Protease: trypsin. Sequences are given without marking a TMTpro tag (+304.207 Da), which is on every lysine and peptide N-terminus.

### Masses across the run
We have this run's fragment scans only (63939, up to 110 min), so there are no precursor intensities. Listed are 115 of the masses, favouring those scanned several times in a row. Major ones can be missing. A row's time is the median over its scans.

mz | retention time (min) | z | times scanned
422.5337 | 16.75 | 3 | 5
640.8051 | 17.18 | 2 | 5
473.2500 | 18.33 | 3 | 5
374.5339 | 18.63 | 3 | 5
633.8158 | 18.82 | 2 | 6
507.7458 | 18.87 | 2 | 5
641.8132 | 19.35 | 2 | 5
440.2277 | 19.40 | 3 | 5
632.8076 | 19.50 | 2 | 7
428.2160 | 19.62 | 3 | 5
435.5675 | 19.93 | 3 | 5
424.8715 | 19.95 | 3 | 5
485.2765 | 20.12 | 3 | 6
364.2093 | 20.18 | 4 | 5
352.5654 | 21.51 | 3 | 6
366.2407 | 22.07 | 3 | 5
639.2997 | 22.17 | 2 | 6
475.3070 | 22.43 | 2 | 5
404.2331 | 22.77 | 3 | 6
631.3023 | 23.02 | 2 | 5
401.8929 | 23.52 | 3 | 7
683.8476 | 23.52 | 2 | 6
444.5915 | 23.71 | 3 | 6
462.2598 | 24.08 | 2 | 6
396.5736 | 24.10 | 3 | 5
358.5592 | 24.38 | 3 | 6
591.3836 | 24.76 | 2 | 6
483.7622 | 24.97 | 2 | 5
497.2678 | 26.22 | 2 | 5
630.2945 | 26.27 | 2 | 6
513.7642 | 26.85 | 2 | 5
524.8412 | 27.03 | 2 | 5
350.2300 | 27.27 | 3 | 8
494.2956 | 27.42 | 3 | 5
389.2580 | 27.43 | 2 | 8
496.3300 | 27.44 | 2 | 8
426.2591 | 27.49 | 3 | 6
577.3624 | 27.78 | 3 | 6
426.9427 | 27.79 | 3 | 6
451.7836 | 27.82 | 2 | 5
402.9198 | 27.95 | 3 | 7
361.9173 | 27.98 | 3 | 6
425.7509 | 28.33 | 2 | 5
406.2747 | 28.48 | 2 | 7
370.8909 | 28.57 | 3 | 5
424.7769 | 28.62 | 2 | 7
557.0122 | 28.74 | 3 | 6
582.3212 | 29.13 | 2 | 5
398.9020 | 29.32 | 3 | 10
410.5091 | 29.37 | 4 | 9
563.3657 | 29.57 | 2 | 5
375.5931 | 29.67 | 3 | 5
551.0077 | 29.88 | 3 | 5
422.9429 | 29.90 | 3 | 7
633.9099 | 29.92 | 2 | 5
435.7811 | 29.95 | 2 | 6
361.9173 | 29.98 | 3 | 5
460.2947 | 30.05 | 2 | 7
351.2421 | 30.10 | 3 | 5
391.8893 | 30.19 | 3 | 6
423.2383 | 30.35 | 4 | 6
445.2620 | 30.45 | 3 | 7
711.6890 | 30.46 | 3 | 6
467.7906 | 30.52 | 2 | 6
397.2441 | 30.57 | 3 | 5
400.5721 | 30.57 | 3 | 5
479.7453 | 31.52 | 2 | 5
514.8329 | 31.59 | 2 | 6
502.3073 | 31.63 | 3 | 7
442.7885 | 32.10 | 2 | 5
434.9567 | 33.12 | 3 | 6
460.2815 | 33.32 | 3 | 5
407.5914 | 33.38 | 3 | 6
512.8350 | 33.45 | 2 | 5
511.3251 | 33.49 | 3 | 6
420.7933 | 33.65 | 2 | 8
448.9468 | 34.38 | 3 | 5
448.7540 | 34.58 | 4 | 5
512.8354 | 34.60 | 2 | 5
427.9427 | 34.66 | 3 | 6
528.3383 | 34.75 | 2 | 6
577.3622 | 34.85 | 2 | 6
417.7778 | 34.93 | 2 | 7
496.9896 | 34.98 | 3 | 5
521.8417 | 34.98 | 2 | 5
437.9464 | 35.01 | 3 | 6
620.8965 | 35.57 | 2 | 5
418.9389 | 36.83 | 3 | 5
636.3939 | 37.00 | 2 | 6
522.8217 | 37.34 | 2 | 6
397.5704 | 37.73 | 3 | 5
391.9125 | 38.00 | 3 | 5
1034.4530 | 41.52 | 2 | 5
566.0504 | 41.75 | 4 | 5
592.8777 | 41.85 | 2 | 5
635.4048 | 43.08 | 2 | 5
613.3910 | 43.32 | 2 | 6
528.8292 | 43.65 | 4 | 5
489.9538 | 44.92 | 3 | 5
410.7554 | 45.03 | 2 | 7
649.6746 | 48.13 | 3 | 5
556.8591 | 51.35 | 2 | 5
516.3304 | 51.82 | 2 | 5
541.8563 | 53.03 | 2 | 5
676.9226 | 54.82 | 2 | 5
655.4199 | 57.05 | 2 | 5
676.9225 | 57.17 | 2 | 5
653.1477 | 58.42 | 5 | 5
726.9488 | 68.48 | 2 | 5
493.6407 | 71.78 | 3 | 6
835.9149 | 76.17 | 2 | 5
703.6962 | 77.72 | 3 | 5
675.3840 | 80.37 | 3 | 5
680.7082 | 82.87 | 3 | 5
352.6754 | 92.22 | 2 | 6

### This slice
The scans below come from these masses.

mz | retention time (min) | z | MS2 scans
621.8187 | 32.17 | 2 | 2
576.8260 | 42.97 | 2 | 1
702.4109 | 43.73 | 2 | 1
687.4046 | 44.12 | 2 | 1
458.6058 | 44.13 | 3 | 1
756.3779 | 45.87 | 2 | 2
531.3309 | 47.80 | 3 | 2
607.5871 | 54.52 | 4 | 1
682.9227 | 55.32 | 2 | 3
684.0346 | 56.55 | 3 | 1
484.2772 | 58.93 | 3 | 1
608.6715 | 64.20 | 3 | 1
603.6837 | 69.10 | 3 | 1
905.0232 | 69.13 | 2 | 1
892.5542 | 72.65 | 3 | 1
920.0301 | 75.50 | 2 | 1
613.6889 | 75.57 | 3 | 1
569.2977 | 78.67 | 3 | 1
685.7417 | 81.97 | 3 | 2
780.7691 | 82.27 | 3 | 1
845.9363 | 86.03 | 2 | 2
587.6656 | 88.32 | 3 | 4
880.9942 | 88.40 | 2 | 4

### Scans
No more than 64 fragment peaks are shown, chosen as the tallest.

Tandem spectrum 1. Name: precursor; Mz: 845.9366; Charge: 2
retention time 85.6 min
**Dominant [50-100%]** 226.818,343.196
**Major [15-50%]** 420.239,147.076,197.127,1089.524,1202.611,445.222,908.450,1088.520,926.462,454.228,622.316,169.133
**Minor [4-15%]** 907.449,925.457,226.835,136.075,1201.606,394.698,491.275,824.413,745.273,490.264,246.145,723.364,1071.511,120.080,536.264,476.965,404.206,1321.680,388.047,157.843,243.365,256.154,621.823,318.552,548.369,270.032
Marked peaks: [(147.076, "y_1 +Q"), (246.145, "y_2 +V"), (343.196, "y_3 +P"), (490.264, "y_4 +F"), (420.239, "b_1 +N(+0.98)"), (491.275, "b_2 +A"), (622.316, "b_3 +M"), (723.364, "b_4 +T"), (824.413, "b_5 +T"), (925.457, "b_6 +T"), (1088.520, "b_7 +Y"), (1201.606, "b_8 +L"), (907.449, "b_6-H2O"), (169.133, "internal PV-CO"), (197.127, "internal PV"), (120.080, "F immonium"), (136.075, "Y immonium")]
Candidate peptides:
1) N(+0.98)AMTTTYLFPVQ [0.99]

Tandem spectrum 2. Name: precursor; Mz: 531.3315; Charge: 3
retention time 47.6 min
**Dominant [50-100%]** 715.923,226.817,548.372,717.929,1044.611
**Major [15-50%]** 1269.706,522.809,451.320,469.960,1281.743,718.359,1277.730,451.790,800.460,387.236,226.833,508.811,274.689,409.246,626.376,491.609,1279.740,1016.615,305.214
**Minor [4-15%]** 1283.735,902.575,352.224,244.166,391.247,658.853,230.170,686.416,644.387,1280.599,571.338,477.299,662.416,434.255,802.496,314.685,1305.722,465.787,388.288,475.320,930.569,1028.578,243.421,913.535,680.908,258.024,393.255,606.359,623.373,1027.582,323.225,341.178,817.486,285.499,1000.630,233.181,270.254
Marked peaks: [(451.320, "y_1 +K"), (548.372, "y_2 +P"), (274.689, "y_2 2+"), (662.416, "y_3 +N"), (352.224, "b_3 2+ +RIE"), (817.486, "b_4 +N"), (409.246, "b_4 2+"), (930.569, "b_5 +L"), (465.787, "b_5 2+"), (1044.611, "b_6 +N"), (522.809, "b_6 2+"), (571.338, "b_7 2+ +P"), (686.416, "b_3-NH3"), (800.460, "b_4-NH3"), (913.535, "b_5-NH3"), (1027.582, "b_6-NH3"), (902.575, "a_5"), (1016.615, "a_6"), (305.214, "whole tag"), (1028.578, "b_6-NH3 M+1")]
Candidate peptides:
1) RIENLNPK [0.98]

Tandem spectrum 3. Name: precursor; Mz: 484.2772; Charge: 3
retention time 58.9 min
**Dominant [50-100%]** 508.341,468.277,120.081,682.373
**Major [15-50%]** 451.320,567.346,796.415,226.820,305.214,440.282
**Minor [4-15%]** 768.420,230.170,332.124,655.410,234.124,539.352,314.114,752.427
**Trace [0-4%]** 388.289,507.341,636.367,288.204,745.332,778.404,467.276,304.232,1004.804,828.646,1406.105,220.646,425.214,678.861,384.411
Marked peaks: [(451.320, "y_1 +K"), (508.341, "y_2 +G"), (655.410, "y_3 +F"), (468.277, "b_1 +Y"), (567.346, "b_2 +V"), (682.373, "b_3 +D"), (796.415, "b_4 +N"), (752.427, "y_4-NH3"), (778.404, "b_4-H2O"), (440.282, "a_1"), (539.352, "a_2"), (768.420, "a_4"), (120.081, "F immonium"), (305.214, "whole tag")]
Candidate peptides:
1) YVDNFGK [0.99]

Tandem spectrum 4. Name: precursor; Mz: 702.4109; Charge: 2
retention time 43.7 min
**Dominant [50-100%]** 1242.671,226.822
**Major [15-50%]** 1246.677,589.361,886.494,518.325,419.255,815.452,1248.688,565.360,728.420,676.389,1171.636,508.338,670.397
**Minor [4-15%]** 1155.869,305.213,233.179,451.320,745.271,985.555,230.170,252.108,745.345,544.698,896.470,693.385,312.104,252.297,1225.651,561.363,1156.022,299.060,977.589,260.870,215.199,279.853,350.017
Marked peaks: [(451.320, "y_1 +K"), (508.338, "y_2 +G"), (565.360, "y_3 +G"), (728.420, "y_4 +Y"), (815.452, "y_5 +S"), (886.494, "y_6 +A"), (985.555, "y_7 +V"), (419.255, "b_1 +N"), (518.325, "b_2 +V"), (589.361, "b_3 +A"), (676.389, "b_4 +S"), (896.470, "b_6 +YG"), (561.363, "a_3"), (305.213, "whole tag")]
Candidate peptides:
1) NVASYGGK [0.99]

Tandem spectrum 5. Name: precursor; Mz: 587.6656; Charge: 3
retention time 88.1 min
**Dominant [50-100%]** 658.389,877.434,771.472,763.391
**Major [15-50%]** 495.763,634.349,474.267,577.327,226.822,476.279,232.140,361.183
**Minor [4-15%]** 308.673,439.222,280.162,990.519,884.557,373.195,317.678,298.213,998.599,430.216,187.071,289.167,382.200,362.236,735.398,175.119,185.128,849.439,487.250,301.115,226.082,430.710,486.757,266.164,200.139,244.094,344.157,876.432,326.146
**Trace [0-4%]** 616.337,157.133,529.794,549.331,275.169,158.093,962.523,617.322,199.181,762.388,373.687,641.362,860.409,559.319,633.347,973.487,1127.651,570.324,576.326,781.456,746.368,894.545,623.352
Marked peaks: [(175.119, "y_1 +R"), (232.140, "y_2 +G"), (361.183, "y_3 +E"), (474.267, "y_4 +L"), (658.389, "y_6 +AL"), (771.472, "y_7 +L"), (884.557, "y_8 +L"), (998.599, "y_9 +N"), (1127.651, "y_10 +E"), (362.236, "b_1 +G"), (476.279, "b_2 +N"), (577.327, "b_3 +T"), (634.349, "b_4 +G"), (763.391, "b_5 +E"), (877.434, "b_6 +N"), (990.519, "b_7 +L"), (158.093, "y_1-NH3"), (344.157, "y_3-NH3"), (570.324, "y_5-NH3"), (641.362, "y_6-NH3"), (559.319, "b_3-H2O"), (616.337, "b_4-H2O"), (617.322, "b_4-NH3"), (746.368, "b_5-NH3"), (860.409, "b_6-NH3"), (973.487, "b_7-NH3"), (549.331, "a_3"), (735.398, "a_5"), (849.439, "a_6"), (962.523, "a_7"), (157.133, "internal LA-CO"), (185.128, "internal LA"), (187.071, "internal GE"), (226.082, "internal EN-H2O"), (244.094, "internal EN"), (298.213, "internal LLA"), (301.115, "internal GEN")]
Candidate peptides:
1) GNTGENLLALLEGR [0.99]

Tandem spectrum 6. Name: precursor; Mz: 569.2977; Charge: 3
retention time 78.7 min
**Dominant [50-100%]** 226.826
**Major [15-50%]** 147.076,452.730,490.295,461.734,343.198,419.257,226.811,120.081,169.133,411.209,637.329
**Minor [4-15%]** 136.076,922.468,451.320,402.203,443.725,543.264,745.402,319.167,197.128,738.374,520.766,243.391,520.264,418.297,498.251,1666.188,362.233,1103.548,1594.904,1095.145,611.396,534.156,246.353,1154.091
Against scan 1, this peptide measures about 15.01 Da heavier. Shared peaks include scan 1's y_1 and y_3. Moved by the same mass: that scan's b_3 to 637.329, b_4 to 738.374, b_7 to 1103.548.
Marked peaks: [(147.076, "y_1 +Q"), (343.198, "y_3 +PV"), (419.257, "b_1 +N"), (490.295, "b_2 +A"), (637.329, "b_3 +M(+15.99)"), (738.374, "b_4 +T"), (1103.548, "b_7 +TTY"), (922.468, "b_6-H2O"), (120.081, "F immonium"), (136.076, "Y immonium")]
Candidate peptides:
1) NAM(+15.99)TTTYLFPVQ [0.99]

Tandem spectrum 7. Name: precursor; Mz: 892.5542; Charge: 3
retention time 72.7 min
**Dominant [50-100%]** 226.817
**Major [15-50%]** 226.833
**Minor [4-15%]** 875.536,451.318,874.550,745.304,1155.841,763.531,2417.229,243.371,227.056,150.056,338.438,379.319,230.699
Marked peaks: no ion series assigned
Candidate peptides: no peptide assigned

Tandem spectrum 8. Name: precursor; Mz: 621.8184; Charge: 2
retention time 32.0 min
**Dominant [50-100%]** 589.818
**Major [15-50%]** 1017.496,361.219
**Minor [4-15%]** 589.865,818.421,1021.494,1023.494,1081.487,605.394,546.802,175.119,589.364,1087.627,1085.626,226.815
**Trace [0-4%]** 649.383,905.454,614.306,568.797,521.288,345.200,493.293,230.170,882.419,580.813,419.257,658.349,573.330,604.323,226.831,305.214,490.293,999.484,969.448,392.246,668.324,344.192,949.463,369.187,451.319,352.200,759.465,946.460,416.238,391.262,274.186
Marked peaks: [(175.119, "y_1 +R"), (274.186, "y_2 +V"), (361.219, "y_3 +S"), (392.246, "b_1 +S"), (521.288, "b_2 +E"), (668.324, "b_3 +M(+15.99)"), (882.419, "b_5 +VD"), (969.448, "b_6 +S"), (344.192, "y_3-NH3"), (658.349, "y_6-CH4SO"), (604.323, "b_3-CH4SO"), (818.421, "b_5-CH4SO"), (905.454, "b_6-CH4SO"), (493.293, "a_2"), (589.818, "precursor-CH4SO 2+"), (305.214, "whole tag")]
Candidate peptides:
1) SEM(+15.99)VDSVR [0.90]

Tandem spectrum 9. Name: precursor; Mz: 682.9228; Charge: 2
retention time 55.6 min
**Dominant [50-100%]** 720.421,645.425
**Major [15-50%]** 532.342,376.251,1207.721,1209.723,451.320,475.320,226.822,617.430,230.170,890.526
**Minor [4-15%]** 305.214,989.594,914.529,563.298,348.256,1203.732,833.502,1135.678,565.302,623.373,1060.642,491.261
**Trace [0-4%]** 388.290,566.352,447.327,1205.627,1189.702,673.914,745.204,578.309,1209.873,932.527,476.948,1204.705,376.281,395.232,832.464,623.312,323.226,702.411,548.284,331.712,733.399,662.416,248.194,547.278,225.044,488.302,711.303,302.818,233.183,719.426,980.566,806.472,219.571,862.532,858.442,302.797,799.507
Marked peaks: [(451.320, "y_1 +K"), (566.352, "y_2 +D"), (623.373, "y_3 +G"), (720.421, "y_4 +P"), (833.502, "y_5 +L"), (890.526, "y_6 +G"), (989.594, "y_7 +V"), (376.251, "b_1 +A"), (475.320, "b_2 +V"), (532.342, "b_3 +G"), (645.425, "b_4 +L"), (799.507, "b_6 +PG"), (914.529, "b_7 +D"), (702.411, "y_4-H2O"), (348.256, "a_1"), (447.327, "a_2"), (617.430, "a_4"), (673.914, "precursor-H2O 2+"), (305.214, "whole tag")]
Candidate peptides:
1) AVGLPGDK [0.99]

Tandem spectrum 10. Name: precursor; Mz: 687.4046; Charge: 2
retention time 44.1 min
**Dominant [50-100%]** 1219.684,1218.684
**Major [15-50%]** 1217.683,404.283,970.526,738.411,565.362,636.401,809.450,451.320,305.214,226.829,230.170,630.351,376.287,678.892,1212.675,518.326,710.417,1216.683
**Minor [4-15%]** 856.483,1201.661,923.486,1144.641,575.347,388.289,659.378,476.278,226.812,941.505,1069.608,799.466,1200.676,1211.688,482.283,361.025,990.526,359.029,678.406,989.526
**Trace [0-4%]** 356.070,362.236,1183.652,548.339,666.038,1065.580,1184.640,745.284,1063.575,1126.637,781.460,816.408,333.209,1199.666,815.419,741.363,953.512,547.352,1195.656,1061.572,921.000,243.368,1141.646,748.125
Marked peaks: [(451.320, "y_1 +K"), (565.362, "y_2 +N"), (636.401, "y_3 +A"), (799.466, "y_4 +Y"), (856.483, "y_5 +G"), (970.526, "y_6 +N"), (404.283, "b_1 +V"), (518.326, "b_2 +N"), (575.347, "b_3 +G"), (738.411, "b_4 +Y"), (809.450, "b_5 +A"), (923.486, "b_6 +N"), (548.339, "y_2-NH3"), (376.287, "a_1"), (547.352, "a_3"), (710.417, "a_4"), (678.406, "precursor-H2O 2+"), (678.892, "precursor-NH3 2+"), (305.214, "whole tag")]
Candidate peptides:
1) VNGYANK [0.99]

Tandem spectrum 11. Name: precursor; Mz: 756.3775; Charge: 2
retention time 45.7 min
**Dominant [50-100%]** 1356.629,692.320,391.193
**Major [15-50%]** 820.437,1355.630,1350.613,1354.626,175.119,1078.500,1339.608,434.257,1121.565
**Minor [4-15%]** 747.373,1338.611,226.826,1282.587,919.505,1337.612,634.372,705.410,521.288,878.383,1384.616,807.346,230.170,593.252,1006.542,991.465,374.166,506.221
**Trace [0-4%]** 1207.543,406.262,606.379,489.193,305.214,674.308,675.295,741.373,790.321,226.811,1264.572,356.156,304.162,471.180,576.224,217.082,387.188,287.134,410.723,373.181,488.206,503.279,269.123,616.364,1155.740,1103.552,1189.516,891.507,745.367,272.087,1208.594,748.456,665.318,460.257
Marked peaks: [(175.119, "y_1 +R"), (304.162, "y_2 +E"), (391.193, "y_3 +S"), (506.221, "y_4 +D"), (593.252, "y_5 +S"), (692.320, "y_6 +V"), (807.346, "y_7 +D"), (878.383, "y_8 +A"), (991.465, "y_9 +L"), (1078.500, "y_10 +S"), (434.257, "b_1 +E"), (521.288, "b_2 +S"), (634.372, "b_3 +L"), (705.410, "b_4 +A"), (820.437, "b_5 +D"), (919.505, "b_6 +V"), (1006.542, "b_7 +S"), (1121.565, "b_8 +D"), (1208.594, "b_9 +S"), (287.134, "y_2-NH3"), (373.181, "y_3-H2O"), (374.166, "y_3-NH3"), (488.206, "y_4-H2O"), (489.193, "y_4-NH3"), (576.224, "y_5-NH3"), (674.308, "y_6-H2O"), (675.295, "y_6-NH3"), (790.321, "y_7-NH3"), (503.279, "b_2-H2O"), (616.364, "b_3-H2O"), (1103.552, "b_8-H2O"), (406.262, "a_1"), (606.379, "a_3"), (891.507, "a_6"), (747.373, "precursor-H2O 2+"), (217.082, "internal SE"), (387.188, "internal SLAD"), (305.214, "whole tag")]
Candidate peptides:
1) ESLADVSDSER [0.99]

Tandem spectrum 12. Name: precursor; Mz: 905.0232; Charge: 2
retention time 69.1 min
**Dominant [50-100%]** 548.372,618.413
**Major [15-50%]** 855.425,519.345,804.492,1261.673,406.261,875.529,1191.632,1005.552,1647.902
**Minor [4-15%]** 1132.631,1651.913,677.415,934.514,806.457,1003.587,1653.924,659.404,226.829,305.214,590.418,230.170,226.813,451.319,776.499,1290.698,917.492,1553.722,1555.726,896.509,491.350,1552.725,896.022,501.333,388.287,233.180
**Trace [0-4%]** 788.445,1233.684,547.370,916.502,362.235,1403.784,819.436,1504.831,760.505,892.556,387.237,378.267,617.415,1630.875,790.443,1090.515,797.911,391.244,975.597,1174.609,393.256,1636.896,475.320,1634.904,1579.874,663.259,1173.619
Marked peaks: [(451.319, "y_1 +K"), (548.372, "y_2 +P"), (677.415, "y_3 +E"), (806.457, "y_4 +E"), (934.514, "y_5 +Q"), (1005.552, "y_6 +A"), (1191.632, "y_7 +W"), (1290.698, "y_8 +V"), (1403.784, "y_9 +L"), (406.261, "b_1 +T"), (519.345, "b_2 +L"), (618.413, "b_3 +V"), (804.492, "b_4 +W"), (875.529, "b_5 +A"), (1003.587, "b_6 +Q"), (1132.631, "b_7 +E"), (1261.673, "b_8 +E"), (659.404, "y_3-H2O"), (788.445, "y_4-H2O"), (916.502, "y_5-H2O"), (917.492, "y_5-NH3"), (1173.619, "y_7-H2O"), (1174.609, "y_7-NH3"), (501.333, "b_2-H2O"), (378.267, "a_1"), (491.350, "a_2"), (590.418, "a_3"), (776.499, "a_4"), (975.597, "a_6"), (1233.684, "a_8"), (896.022, "precursor-H2O 2+"), (896.509, "precursor-NH3 2+"), (305.214, "whole tag")]
Candidate peptides:
1) TLVWAQEEPK [0.99]

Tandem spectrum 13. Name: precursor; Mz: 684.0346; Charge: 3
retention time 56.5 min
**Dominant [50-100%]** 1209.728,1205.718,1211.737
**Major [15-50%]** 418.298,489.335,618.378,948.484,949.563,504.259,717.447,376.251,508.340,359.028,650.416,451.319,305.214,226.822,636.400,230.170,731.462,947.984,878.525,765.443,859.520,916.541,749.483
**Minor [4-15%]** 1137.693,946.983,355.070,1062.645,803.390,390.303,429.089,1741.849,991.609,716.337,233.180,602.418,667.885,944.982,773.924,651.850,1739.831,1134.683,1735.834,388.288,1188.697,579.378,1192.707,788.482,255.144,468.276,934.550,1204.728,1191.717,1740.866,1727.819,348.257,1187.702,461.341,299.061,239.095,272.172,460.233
Marked peaks: [(272.172, "y_2 +PR"), (504.259, "y_4 +MT"), (716.337, "y_6 +PD"), (468.276, "b_1 +Y"), (803.390, "b_4 +GYD"), (667.885, "b_6 2+ +VK"), (773.924, "b_8 2+ +PD"), (255.144, "y_2-NH3"), (305.214, "whole tag")]
Candidate peptides:
1) YGYDVKPDMTPR [0.90]

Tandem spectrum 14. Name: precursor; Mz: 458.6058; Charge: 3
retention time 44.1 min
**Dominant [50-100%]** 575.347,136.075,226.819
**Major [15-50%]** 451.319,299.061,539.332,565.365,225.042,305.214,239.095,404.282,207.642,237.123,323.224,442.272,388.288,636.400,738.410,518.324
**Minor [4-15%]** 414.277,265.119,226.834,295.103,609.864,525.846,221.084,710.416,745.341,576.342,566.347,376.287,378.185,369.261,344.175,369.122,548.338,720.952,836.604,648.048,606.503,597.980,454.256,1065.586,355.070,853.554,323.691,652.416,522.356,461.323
The same neutral mass as scan 10, in a different charge state and at about the same time. The peaks in common include scan 10's b_1, b_2, b_3, b_4, y_1, y_2 and y_3.
Marked peaks: [(451.319, "y_1 +K"), (565.365, "y_2 +N"), (636.400, "y_3 +A"), (404.282, "b_1 +V"), (518.324, "b_2 +N"), (575.347, "b_3 +G"), (738.410, "b_4 +Y"), (548.338, "y_2-NH3"), (376.287, "a_1"), (710.416, "a_4"), (136.075, "Y immonium"), (305.214, "whole tag")]
Candidate peptides:
1) VNGYANK [0.99]

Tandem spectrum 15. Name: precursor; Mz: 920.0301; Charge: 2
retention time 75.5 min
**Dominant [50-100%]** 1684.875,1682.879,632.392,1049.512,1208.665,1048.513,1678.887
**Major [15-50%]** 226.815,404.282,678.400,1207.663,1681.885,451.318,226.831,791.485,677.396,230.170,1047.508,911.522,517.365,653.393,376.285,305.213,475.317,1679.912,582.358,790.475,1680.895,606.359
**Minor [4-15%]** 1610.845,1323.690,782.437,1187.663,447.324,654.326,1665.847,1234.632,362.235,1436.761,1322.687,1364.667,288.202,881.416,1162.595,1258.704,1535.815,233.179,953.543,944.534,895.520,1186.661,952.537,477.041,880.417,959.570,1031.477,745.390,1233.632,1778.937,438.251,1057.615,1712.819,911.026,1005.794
Marked peaks: [(451.318, "y_1 +K"), (582.358, "y_2 +M"), (653.393, "y_3 +A"), (782.437, "y_4 +E"), (895.520, "y_5 +L"), (952.537, "y_6 +G"), (1207.663, "y_9 +GPT"), (1322.687, "y_10 +D"), (404.282, "b_1 +V"), (517.365, "b_2 +L"), (632.392, "b_3 +D"), (944.534, "b_7"), (1057.615, "b_8 +L"), (1186.661, "b_9 +E"), (376.285, "a_1"), (911.026, "precursor-H2O 2+"), (911.522, "precursor-NH3 2+"), (305.213, "whole tag"), (953.543, "y_6 M+1"), (1323.690, "y_10 M+1")]
Candidate peptides:
1) VLDGPTGLEAMK [0.99]
Probable co-eluting peptide: GLMAIPAPESEYVR (2+, m/z 918.99): b_2 475.317, b_3 606.359, b_4 677.396, b_5 790.475, y_9 1047.508

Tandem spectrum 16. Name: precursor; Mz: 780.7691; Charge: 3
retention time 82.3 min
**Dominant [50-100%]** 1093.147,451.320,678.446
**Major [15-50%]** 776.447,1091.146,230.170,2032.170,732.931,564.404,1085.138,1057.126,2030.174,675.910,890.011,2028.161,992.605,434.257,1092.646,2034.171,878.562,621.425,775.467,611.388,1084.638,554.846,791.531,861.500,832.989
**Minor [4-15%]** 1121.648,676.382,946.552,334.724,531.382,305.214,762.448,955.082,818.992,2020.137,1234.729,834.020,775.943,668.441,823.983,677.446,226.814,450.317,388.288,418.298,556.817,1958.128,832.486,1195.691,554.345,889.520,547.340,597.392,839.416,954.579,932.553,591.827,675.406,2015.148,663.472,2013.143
Marked peaks: [(451.320, "y_1 +K"), (564.404, "y_2 +L"), (663.472, "y_3 +V"), (418.298, "b_1 +I"), (531.382, "b_2 +I"), (668.441, "b_3 +H"), (334.724, "b_3 2+"), (556.817, "b_7 2+"), (839.416, "b_12 2+"), (305.214, "whole tag")]
Candidate peptides:
1) IIHLTDDSFDTDVLK [0.90]
Probable co-eluting peptide: ELEKLENSLGGIK (3+, m/z 781.48): b_2 547.340, y_3 621.425, b_3 676.382, y_4 678.446, y_5 791.531, y_6 878.562, y_7 992.605, y_8 1121.648, y_9 1234.729

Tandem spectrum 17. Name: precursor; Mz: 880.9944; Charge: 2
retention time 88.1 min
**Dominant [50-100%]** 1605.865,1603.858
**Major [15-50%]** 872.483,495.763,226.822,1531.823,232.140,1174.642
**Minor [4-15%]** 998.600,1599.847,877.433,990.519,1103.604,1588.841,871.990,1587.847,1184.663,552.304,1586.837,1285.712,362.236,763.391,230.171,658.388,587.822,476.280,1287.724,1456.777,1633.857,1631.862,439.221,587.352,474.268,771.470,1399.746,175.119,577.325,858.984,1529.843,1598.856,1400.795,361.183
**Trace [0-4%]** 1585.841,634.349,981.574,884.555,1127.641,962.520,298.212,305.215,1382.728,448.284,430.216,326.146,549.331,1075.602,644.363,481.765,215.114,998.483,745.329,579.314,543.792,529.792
Same neutral mass as scan 5, at another charge and at about the same time. Shared peaks include that scan's y_2, y_3, y_4, y_6, y_7, y_8, y_9 and y_10.
Marked peaks: [(175.119, "y_1 +R"), (232.140, "y_2 +G"), (361.183, "y_3 +E"), (474.268, "y_4 +L"), (587.352, "y_5 +L"), (658.388, "y_6 +A"), (771.470, "y_7 +L"), (884.555, "y_8 +L"), (998.600, "y_9 +N"), (1127.641, "y_10 +E"), (1184.663, "y_11 +G"), (1285.712, "y_12 +T"), (1399.746, "y_13 +N"), (362.236, "b_1 +G"), (476.280, "b_2 +N"), (577.325, "b_3 +T"), (634.349, "b_4 +G"), (763.391, "b_5 +E"), (877.433, "b_6 +N"), (990.519, "b_7 +L"), (1103.604, "b_8 +L"), (1174.642, "b_9 +A"), (1287.724, "b_10 +L"), (1400.795, "b_11 +L"), (1529.843, "b_12 +E"), (215.114, "y_2-NH3"), (981.574, "y_9-NH3"), (1382.728, "y_13-NH3"), (448.284, "a_2"), (549.331, "a_3"), (962.520, "a_7"), (1075.602, "a_8"), (871.990, "precursor-H2O 2+"), (872.483, "precursor-NH3 2+"), (298.212, "internal LLA"), (305.215, "whole tag")]
Candidate peptides:
1) GNTGENLLALLEGR [0.99]

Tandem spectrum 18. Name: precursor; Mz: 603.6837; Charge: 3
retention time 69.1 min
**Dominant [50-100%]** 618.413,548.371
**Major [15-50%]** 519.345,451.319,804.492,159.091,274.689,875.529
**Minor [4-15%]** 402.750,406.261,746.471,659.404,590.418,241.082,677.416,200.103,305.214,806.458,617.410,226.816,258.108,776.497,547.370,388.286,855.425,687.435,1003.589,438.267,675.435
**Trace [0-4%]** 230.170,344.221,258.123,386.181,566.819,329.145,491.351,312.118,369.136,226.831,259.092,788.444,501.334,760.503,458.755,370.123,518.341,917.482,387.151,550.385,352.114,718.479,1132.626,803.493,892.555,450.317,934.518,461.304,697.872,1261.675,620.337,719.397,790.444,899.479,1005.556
Same neutral mass as scan 12, at another charge and at about the same time. Shared peaks include that scan's b_7, b_8, y_1, y_2, y_3, y_4, y_5 and y_6.
Marked peaks: [(451.319, "y_1 +K"), (548.371, "y_2 +P"), (274.689, "y_2 2+"), (677.416, "y_3 +E"), (806.458, "y_4 +E"), (934.518, "y_5 +Q"), (1005.556, "y_6 +A"), (406.261, "b_1 +T"), (519.345, "b_2 +L"), (618.413, "b_3 +V"), (804.492, "b_4 +W"), (875.529, "b_5 +A"), (1003.589, "b_6 +Q"), (1132.626, "b_7 +E"), (1261.675, "b_8 +E"), (659.404, "y_3-H2O"), (788.444, "y_4-H2O"), (917.482, "y_5-NH3"), (458.755, "y_5-H2O 2+"), (501.334, "b_2-H2O"), (491.351, "a_2"), (590.418, "a_3"), (776.497, "a_4"), (200.103, "internal AQ"), (241.082, "internal EE-H2O"), (258.108, "internal QE"), (258.123, "internal WA"), (259.092, "internal EE"), (329.145, "internal AQE"), (386.181, "internal WAQ"), (387.151, "internal QEE"), (159.091, "W immonium"), (305.214, "whole tag")]
Candidate peptides:
1) TLVWAQEEPK [0.99]

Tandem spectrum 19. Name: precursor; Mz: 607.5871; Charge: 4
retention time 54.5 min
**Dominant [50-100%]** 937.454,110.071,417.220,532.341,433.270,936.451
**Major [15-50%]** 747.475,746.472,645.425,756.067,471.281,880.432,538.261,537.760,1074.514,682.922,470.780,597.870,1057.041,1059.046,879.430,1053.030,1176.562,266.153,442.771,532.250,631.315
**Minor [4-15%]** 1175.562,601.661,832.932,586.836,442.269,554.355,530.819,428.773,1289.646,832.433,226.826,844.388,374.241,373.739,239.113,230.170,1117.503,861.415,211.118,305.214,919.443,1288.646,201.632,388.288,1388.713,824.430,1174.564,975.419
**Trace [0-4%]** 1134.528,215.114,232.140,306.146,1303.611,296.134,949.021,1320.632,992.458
Marked peaks: [(201.632, "y_3 2+ +ARR"), (266.153, "y_4 2+ +E"), (861.415, "y_7 +SQD"), (992.458, "y_8 +M"), (532.250, "y_9 2+ +A"), (1134.528, "y_10 +A"), (1320.632, "y_12 +SV"), (433.270, "b_1 +Q"), (554.355, "b_4 2+ +KLE"), (597.870, "b_5 2+ +S"), (682.922, "b_7 2+ +VA"), (949.021, "b_12 2+"), (844.388, "y_7-NH3"), (1117.503, "y_10-NH3"), (1303.611, "y_12-NH3"), (305.214, "whole tag")]
Candidate peptides:
1) QKLESVAAMSQDEARR [0.99]
Probable co-eluting peptide: QVLTHGFTVDGQGR (3+, m/z 607.00): y_2 232.140, y_4 417.220, b_2 532.341, y_6 631.315, b_3 645.425, b_4 746.472, y_8 879.430, y_9 936.451, y_11 1174.564

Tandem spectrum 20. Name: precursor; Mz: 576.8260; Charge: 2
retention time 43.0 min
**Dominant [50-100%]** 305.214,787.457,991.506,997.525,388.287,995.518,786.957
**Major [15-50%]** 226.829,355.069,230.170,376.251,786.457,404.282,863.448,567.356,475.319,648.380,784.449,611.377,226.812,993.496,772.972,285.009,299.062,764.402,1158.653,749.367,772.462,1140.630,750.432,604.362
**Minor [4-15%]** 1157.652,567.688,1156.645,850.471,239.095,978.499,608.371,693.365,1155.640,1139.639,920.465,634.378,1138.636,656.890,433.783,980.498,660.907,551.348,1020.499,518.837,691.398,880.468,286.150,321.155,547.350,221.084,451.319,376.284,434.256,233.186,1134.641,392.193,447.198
Marked peaks: [(749.367, "y_6"), (404.282, "b_1 +V"), (551.348, "b_2 +F"), (608.371, "b_3 +G"), (850.471, "b_5 +NQ"), (286.150, "y_2-NH3"), (376.284, "a_1"), (305.214, "whole tag")]
Candidate peptides:
1) VFGNQQR [0.45]
2) anything else [0.55]

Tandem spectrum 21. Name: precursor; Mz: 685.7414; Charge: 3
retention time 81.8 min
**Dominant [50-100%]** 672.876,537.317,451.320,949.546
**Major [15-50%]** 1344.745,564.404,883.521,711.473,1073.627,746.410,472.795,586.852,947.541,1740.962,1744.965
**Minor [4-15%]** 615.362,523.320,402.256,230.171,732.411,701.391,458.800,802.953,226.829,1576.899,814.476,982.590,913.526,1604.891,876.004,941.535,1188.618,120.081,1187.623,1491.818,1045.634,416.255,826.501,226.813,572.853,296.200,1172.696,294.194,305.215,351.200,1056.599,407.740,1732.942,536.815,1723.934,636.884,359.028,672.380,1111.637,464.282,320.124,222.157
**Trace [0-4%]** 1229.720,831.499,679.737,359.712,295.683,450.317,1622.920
Marked peaks: [(451.320, "y_1 +K"), (564.404, "y_2 +L"), (711.473, "y_3 +F"), (826.501, "y_4 +D"), (883.521, "y_5 +G"), (982.590, "y_6 +V"), (1111.637, "y_7 +E"), (295.683, "b_2 2+ +RE"), (359.712, "b_3 2+ +Q"), (831.499, "b_4 +L"), (416.255, "b_4 2+"), (472.795, "b_5 2+ +L"), (1073.627, "b_6 +E"), (537.317, "b_6 2+"), (1172.696, "b_7 +V"), (586.852, "b_7 2+"), (1229.720, "b_8 +G"), (615.362, "b_8 2+"), (1344.745, "b_9 +D"), (672.876, "b_9 2+"), (1491.818, "b_10 +F"), (746.410, "b_10 2+"), (1604.891, "b_11 +L"), (802.953, "b_11 2+"), (1576.899, "y_11-H2O"), (701.391, "b_3-NH3"), (351.200, "b_3-NH3 2+"), (814.476, "b_4-NH3"), (407.740, "b_4-NH3 2+"), (464.282, "b_5-NH3 2+"), (1056.599, "b_6-NH3"), (1045.634, "a_6"), (679.737, "precursor-H2O 3+"), (320.124, "internal GDF"), (120.081, "F immonium"), (305.215, "whole tag")]
Candidate peptides:
1) REQLLEVGDFLK [0.99]

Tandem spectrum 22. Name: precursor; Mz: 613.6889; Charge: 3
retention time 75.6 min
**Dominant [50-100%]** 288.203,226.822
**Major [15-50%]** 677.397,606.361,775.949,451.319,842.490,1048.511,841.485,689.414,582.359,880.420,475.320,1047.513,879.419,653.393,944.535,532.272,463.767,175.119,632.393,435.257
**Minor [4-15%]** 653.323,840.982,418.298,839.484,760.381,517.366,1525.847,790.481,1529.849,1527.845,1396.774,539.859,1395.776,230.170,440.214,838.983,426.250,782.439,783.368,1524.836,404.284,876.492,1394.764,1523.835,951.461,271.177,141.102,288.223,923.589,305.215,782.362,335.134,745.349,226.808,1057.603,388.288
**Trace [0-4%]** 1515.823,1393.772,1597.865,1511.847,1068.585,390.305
The same neutral mass as scan 15, in a different charge state and at about the same time. Recurring here: scan 15's b_1, b_2, b_3, b_7, y_1, y_2, y_3 and y_4.
Marked peaks: [(451.319, "y_1 +K"), (582.359, "y_2 +M"), (653.393, "y_3 +A"), (782.439, "y_4 +E"), (404.284, "b_1 +V"), (517.366, "b_2 +L"), (632.393, "b_3 +D"), (689.414, "b_4 +G"), (944.535, "b_7 +PTG"), (305.215, "whole tag")]
Candidate peptides:
1) VLDGPTGLEAMK [0.99]
Probable co-eluting peptide: GLMAIPAPESEYVR (3+, m/z 613.00): y_1 175.119, b_2 475.320, b_3 606.361, y_5 653.323, b_4 677.397, y_6 782.362, b_5 790.481, y_7 879.419, y_9 1047.513

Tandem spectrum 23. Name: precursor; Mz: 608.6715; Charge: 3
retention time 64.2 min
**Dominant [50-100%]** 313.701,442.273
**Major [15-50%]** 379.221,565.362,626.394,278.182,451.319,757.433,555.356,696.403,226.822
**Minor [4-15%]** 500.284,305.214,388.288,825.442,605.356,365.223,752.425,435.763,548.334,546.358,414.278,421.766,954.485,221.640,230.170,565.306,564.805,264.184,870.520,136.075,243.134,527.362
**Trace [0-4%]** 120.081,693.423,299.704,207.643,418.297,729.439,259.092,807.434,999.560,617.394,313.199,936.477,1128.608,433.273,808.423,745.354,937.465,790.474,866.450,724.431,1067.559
Marked peaks: [(451.319, "y_1 +K"), (565.362, "y_2 +N"), (696.403, "y_3 +M"), (825.442, "y_4 +E"), (954.485, "y_5 +E"), (442.273, "b_1 +H"), (221.640, "b_1 2+"), (555.356, "b_2 +I"), (278.182, "b_2 2+"), (626.394, "b_3 +A"), (313.701, "b_3 2+"), (757.433, "b_4 +M"), (379.221, "b_4 2+"), (870.520, "b_5 +L"), (435.763, "b_5 2+"), (999.560, "b_6 +E"), (500.284, "b_6 2+"), (1128.608, "b_7 +E"), (564.805, "b_7 2+"), (548.334, "y_2-NH3"), (807.434, "y_4-H2O"), (808.423, "y_4-NH3"), (936.477, "y_5-H2O"), (937.465, "y_5-NH3"), (414.278, "a_1"), (527.362, "a_2"), (729.439, "a_4"), (243.134, "internal LE"), (259.092, "internal EE"), (305.214, "whole tag"), (565.306, "b_7 2+ M+1")]
Candidate peptides:
1) HIAMLEEMNK [0.99]

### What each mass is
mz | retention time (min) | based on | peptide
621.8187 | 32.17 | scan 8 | SEM(+15.99)VDSVR
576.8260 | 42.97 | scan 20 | VFGNQQR (only a guess)
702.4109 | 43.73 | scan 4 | NVASYGGK
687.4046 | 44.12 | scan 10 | VNGYANK
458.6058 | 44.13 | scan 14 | VNGYANK
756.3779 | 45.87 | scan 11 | ESLADVSDSER
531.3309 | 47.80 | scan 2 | RIENLNPK
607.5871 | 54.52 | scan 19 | QKLESVAAMSQDEARR
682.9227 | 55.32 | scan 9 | AVGLPGDK
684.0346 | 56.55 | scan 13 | YGYDVKPDMTPR
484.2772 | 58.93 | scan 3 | YVDNFGK
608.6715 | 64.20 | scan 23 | HIAMLEEMNK
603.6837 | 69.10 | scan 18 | TLVWAQEEPK
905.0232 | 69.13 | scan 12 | TLVWAQEEPK
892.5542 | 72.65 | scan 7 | unknown
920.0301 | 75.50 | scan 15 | VLDGPTGLEAMK
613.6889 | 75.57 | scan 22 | VLDGPTGLEAMK
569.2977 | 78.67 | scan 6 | NAM(+15.99)TTTYLFPVQ
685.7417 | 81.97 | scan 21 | REQLLEVGDFLK
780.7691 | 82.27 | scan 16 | IIHLTDDSFDTDVLK
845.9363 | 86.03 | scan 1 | N(+0.98)AMTTTYLFPVQ
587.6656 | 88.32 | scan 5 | GNTGENLLALLEGR
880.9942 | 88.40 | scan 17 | GNTGENLLALLEGR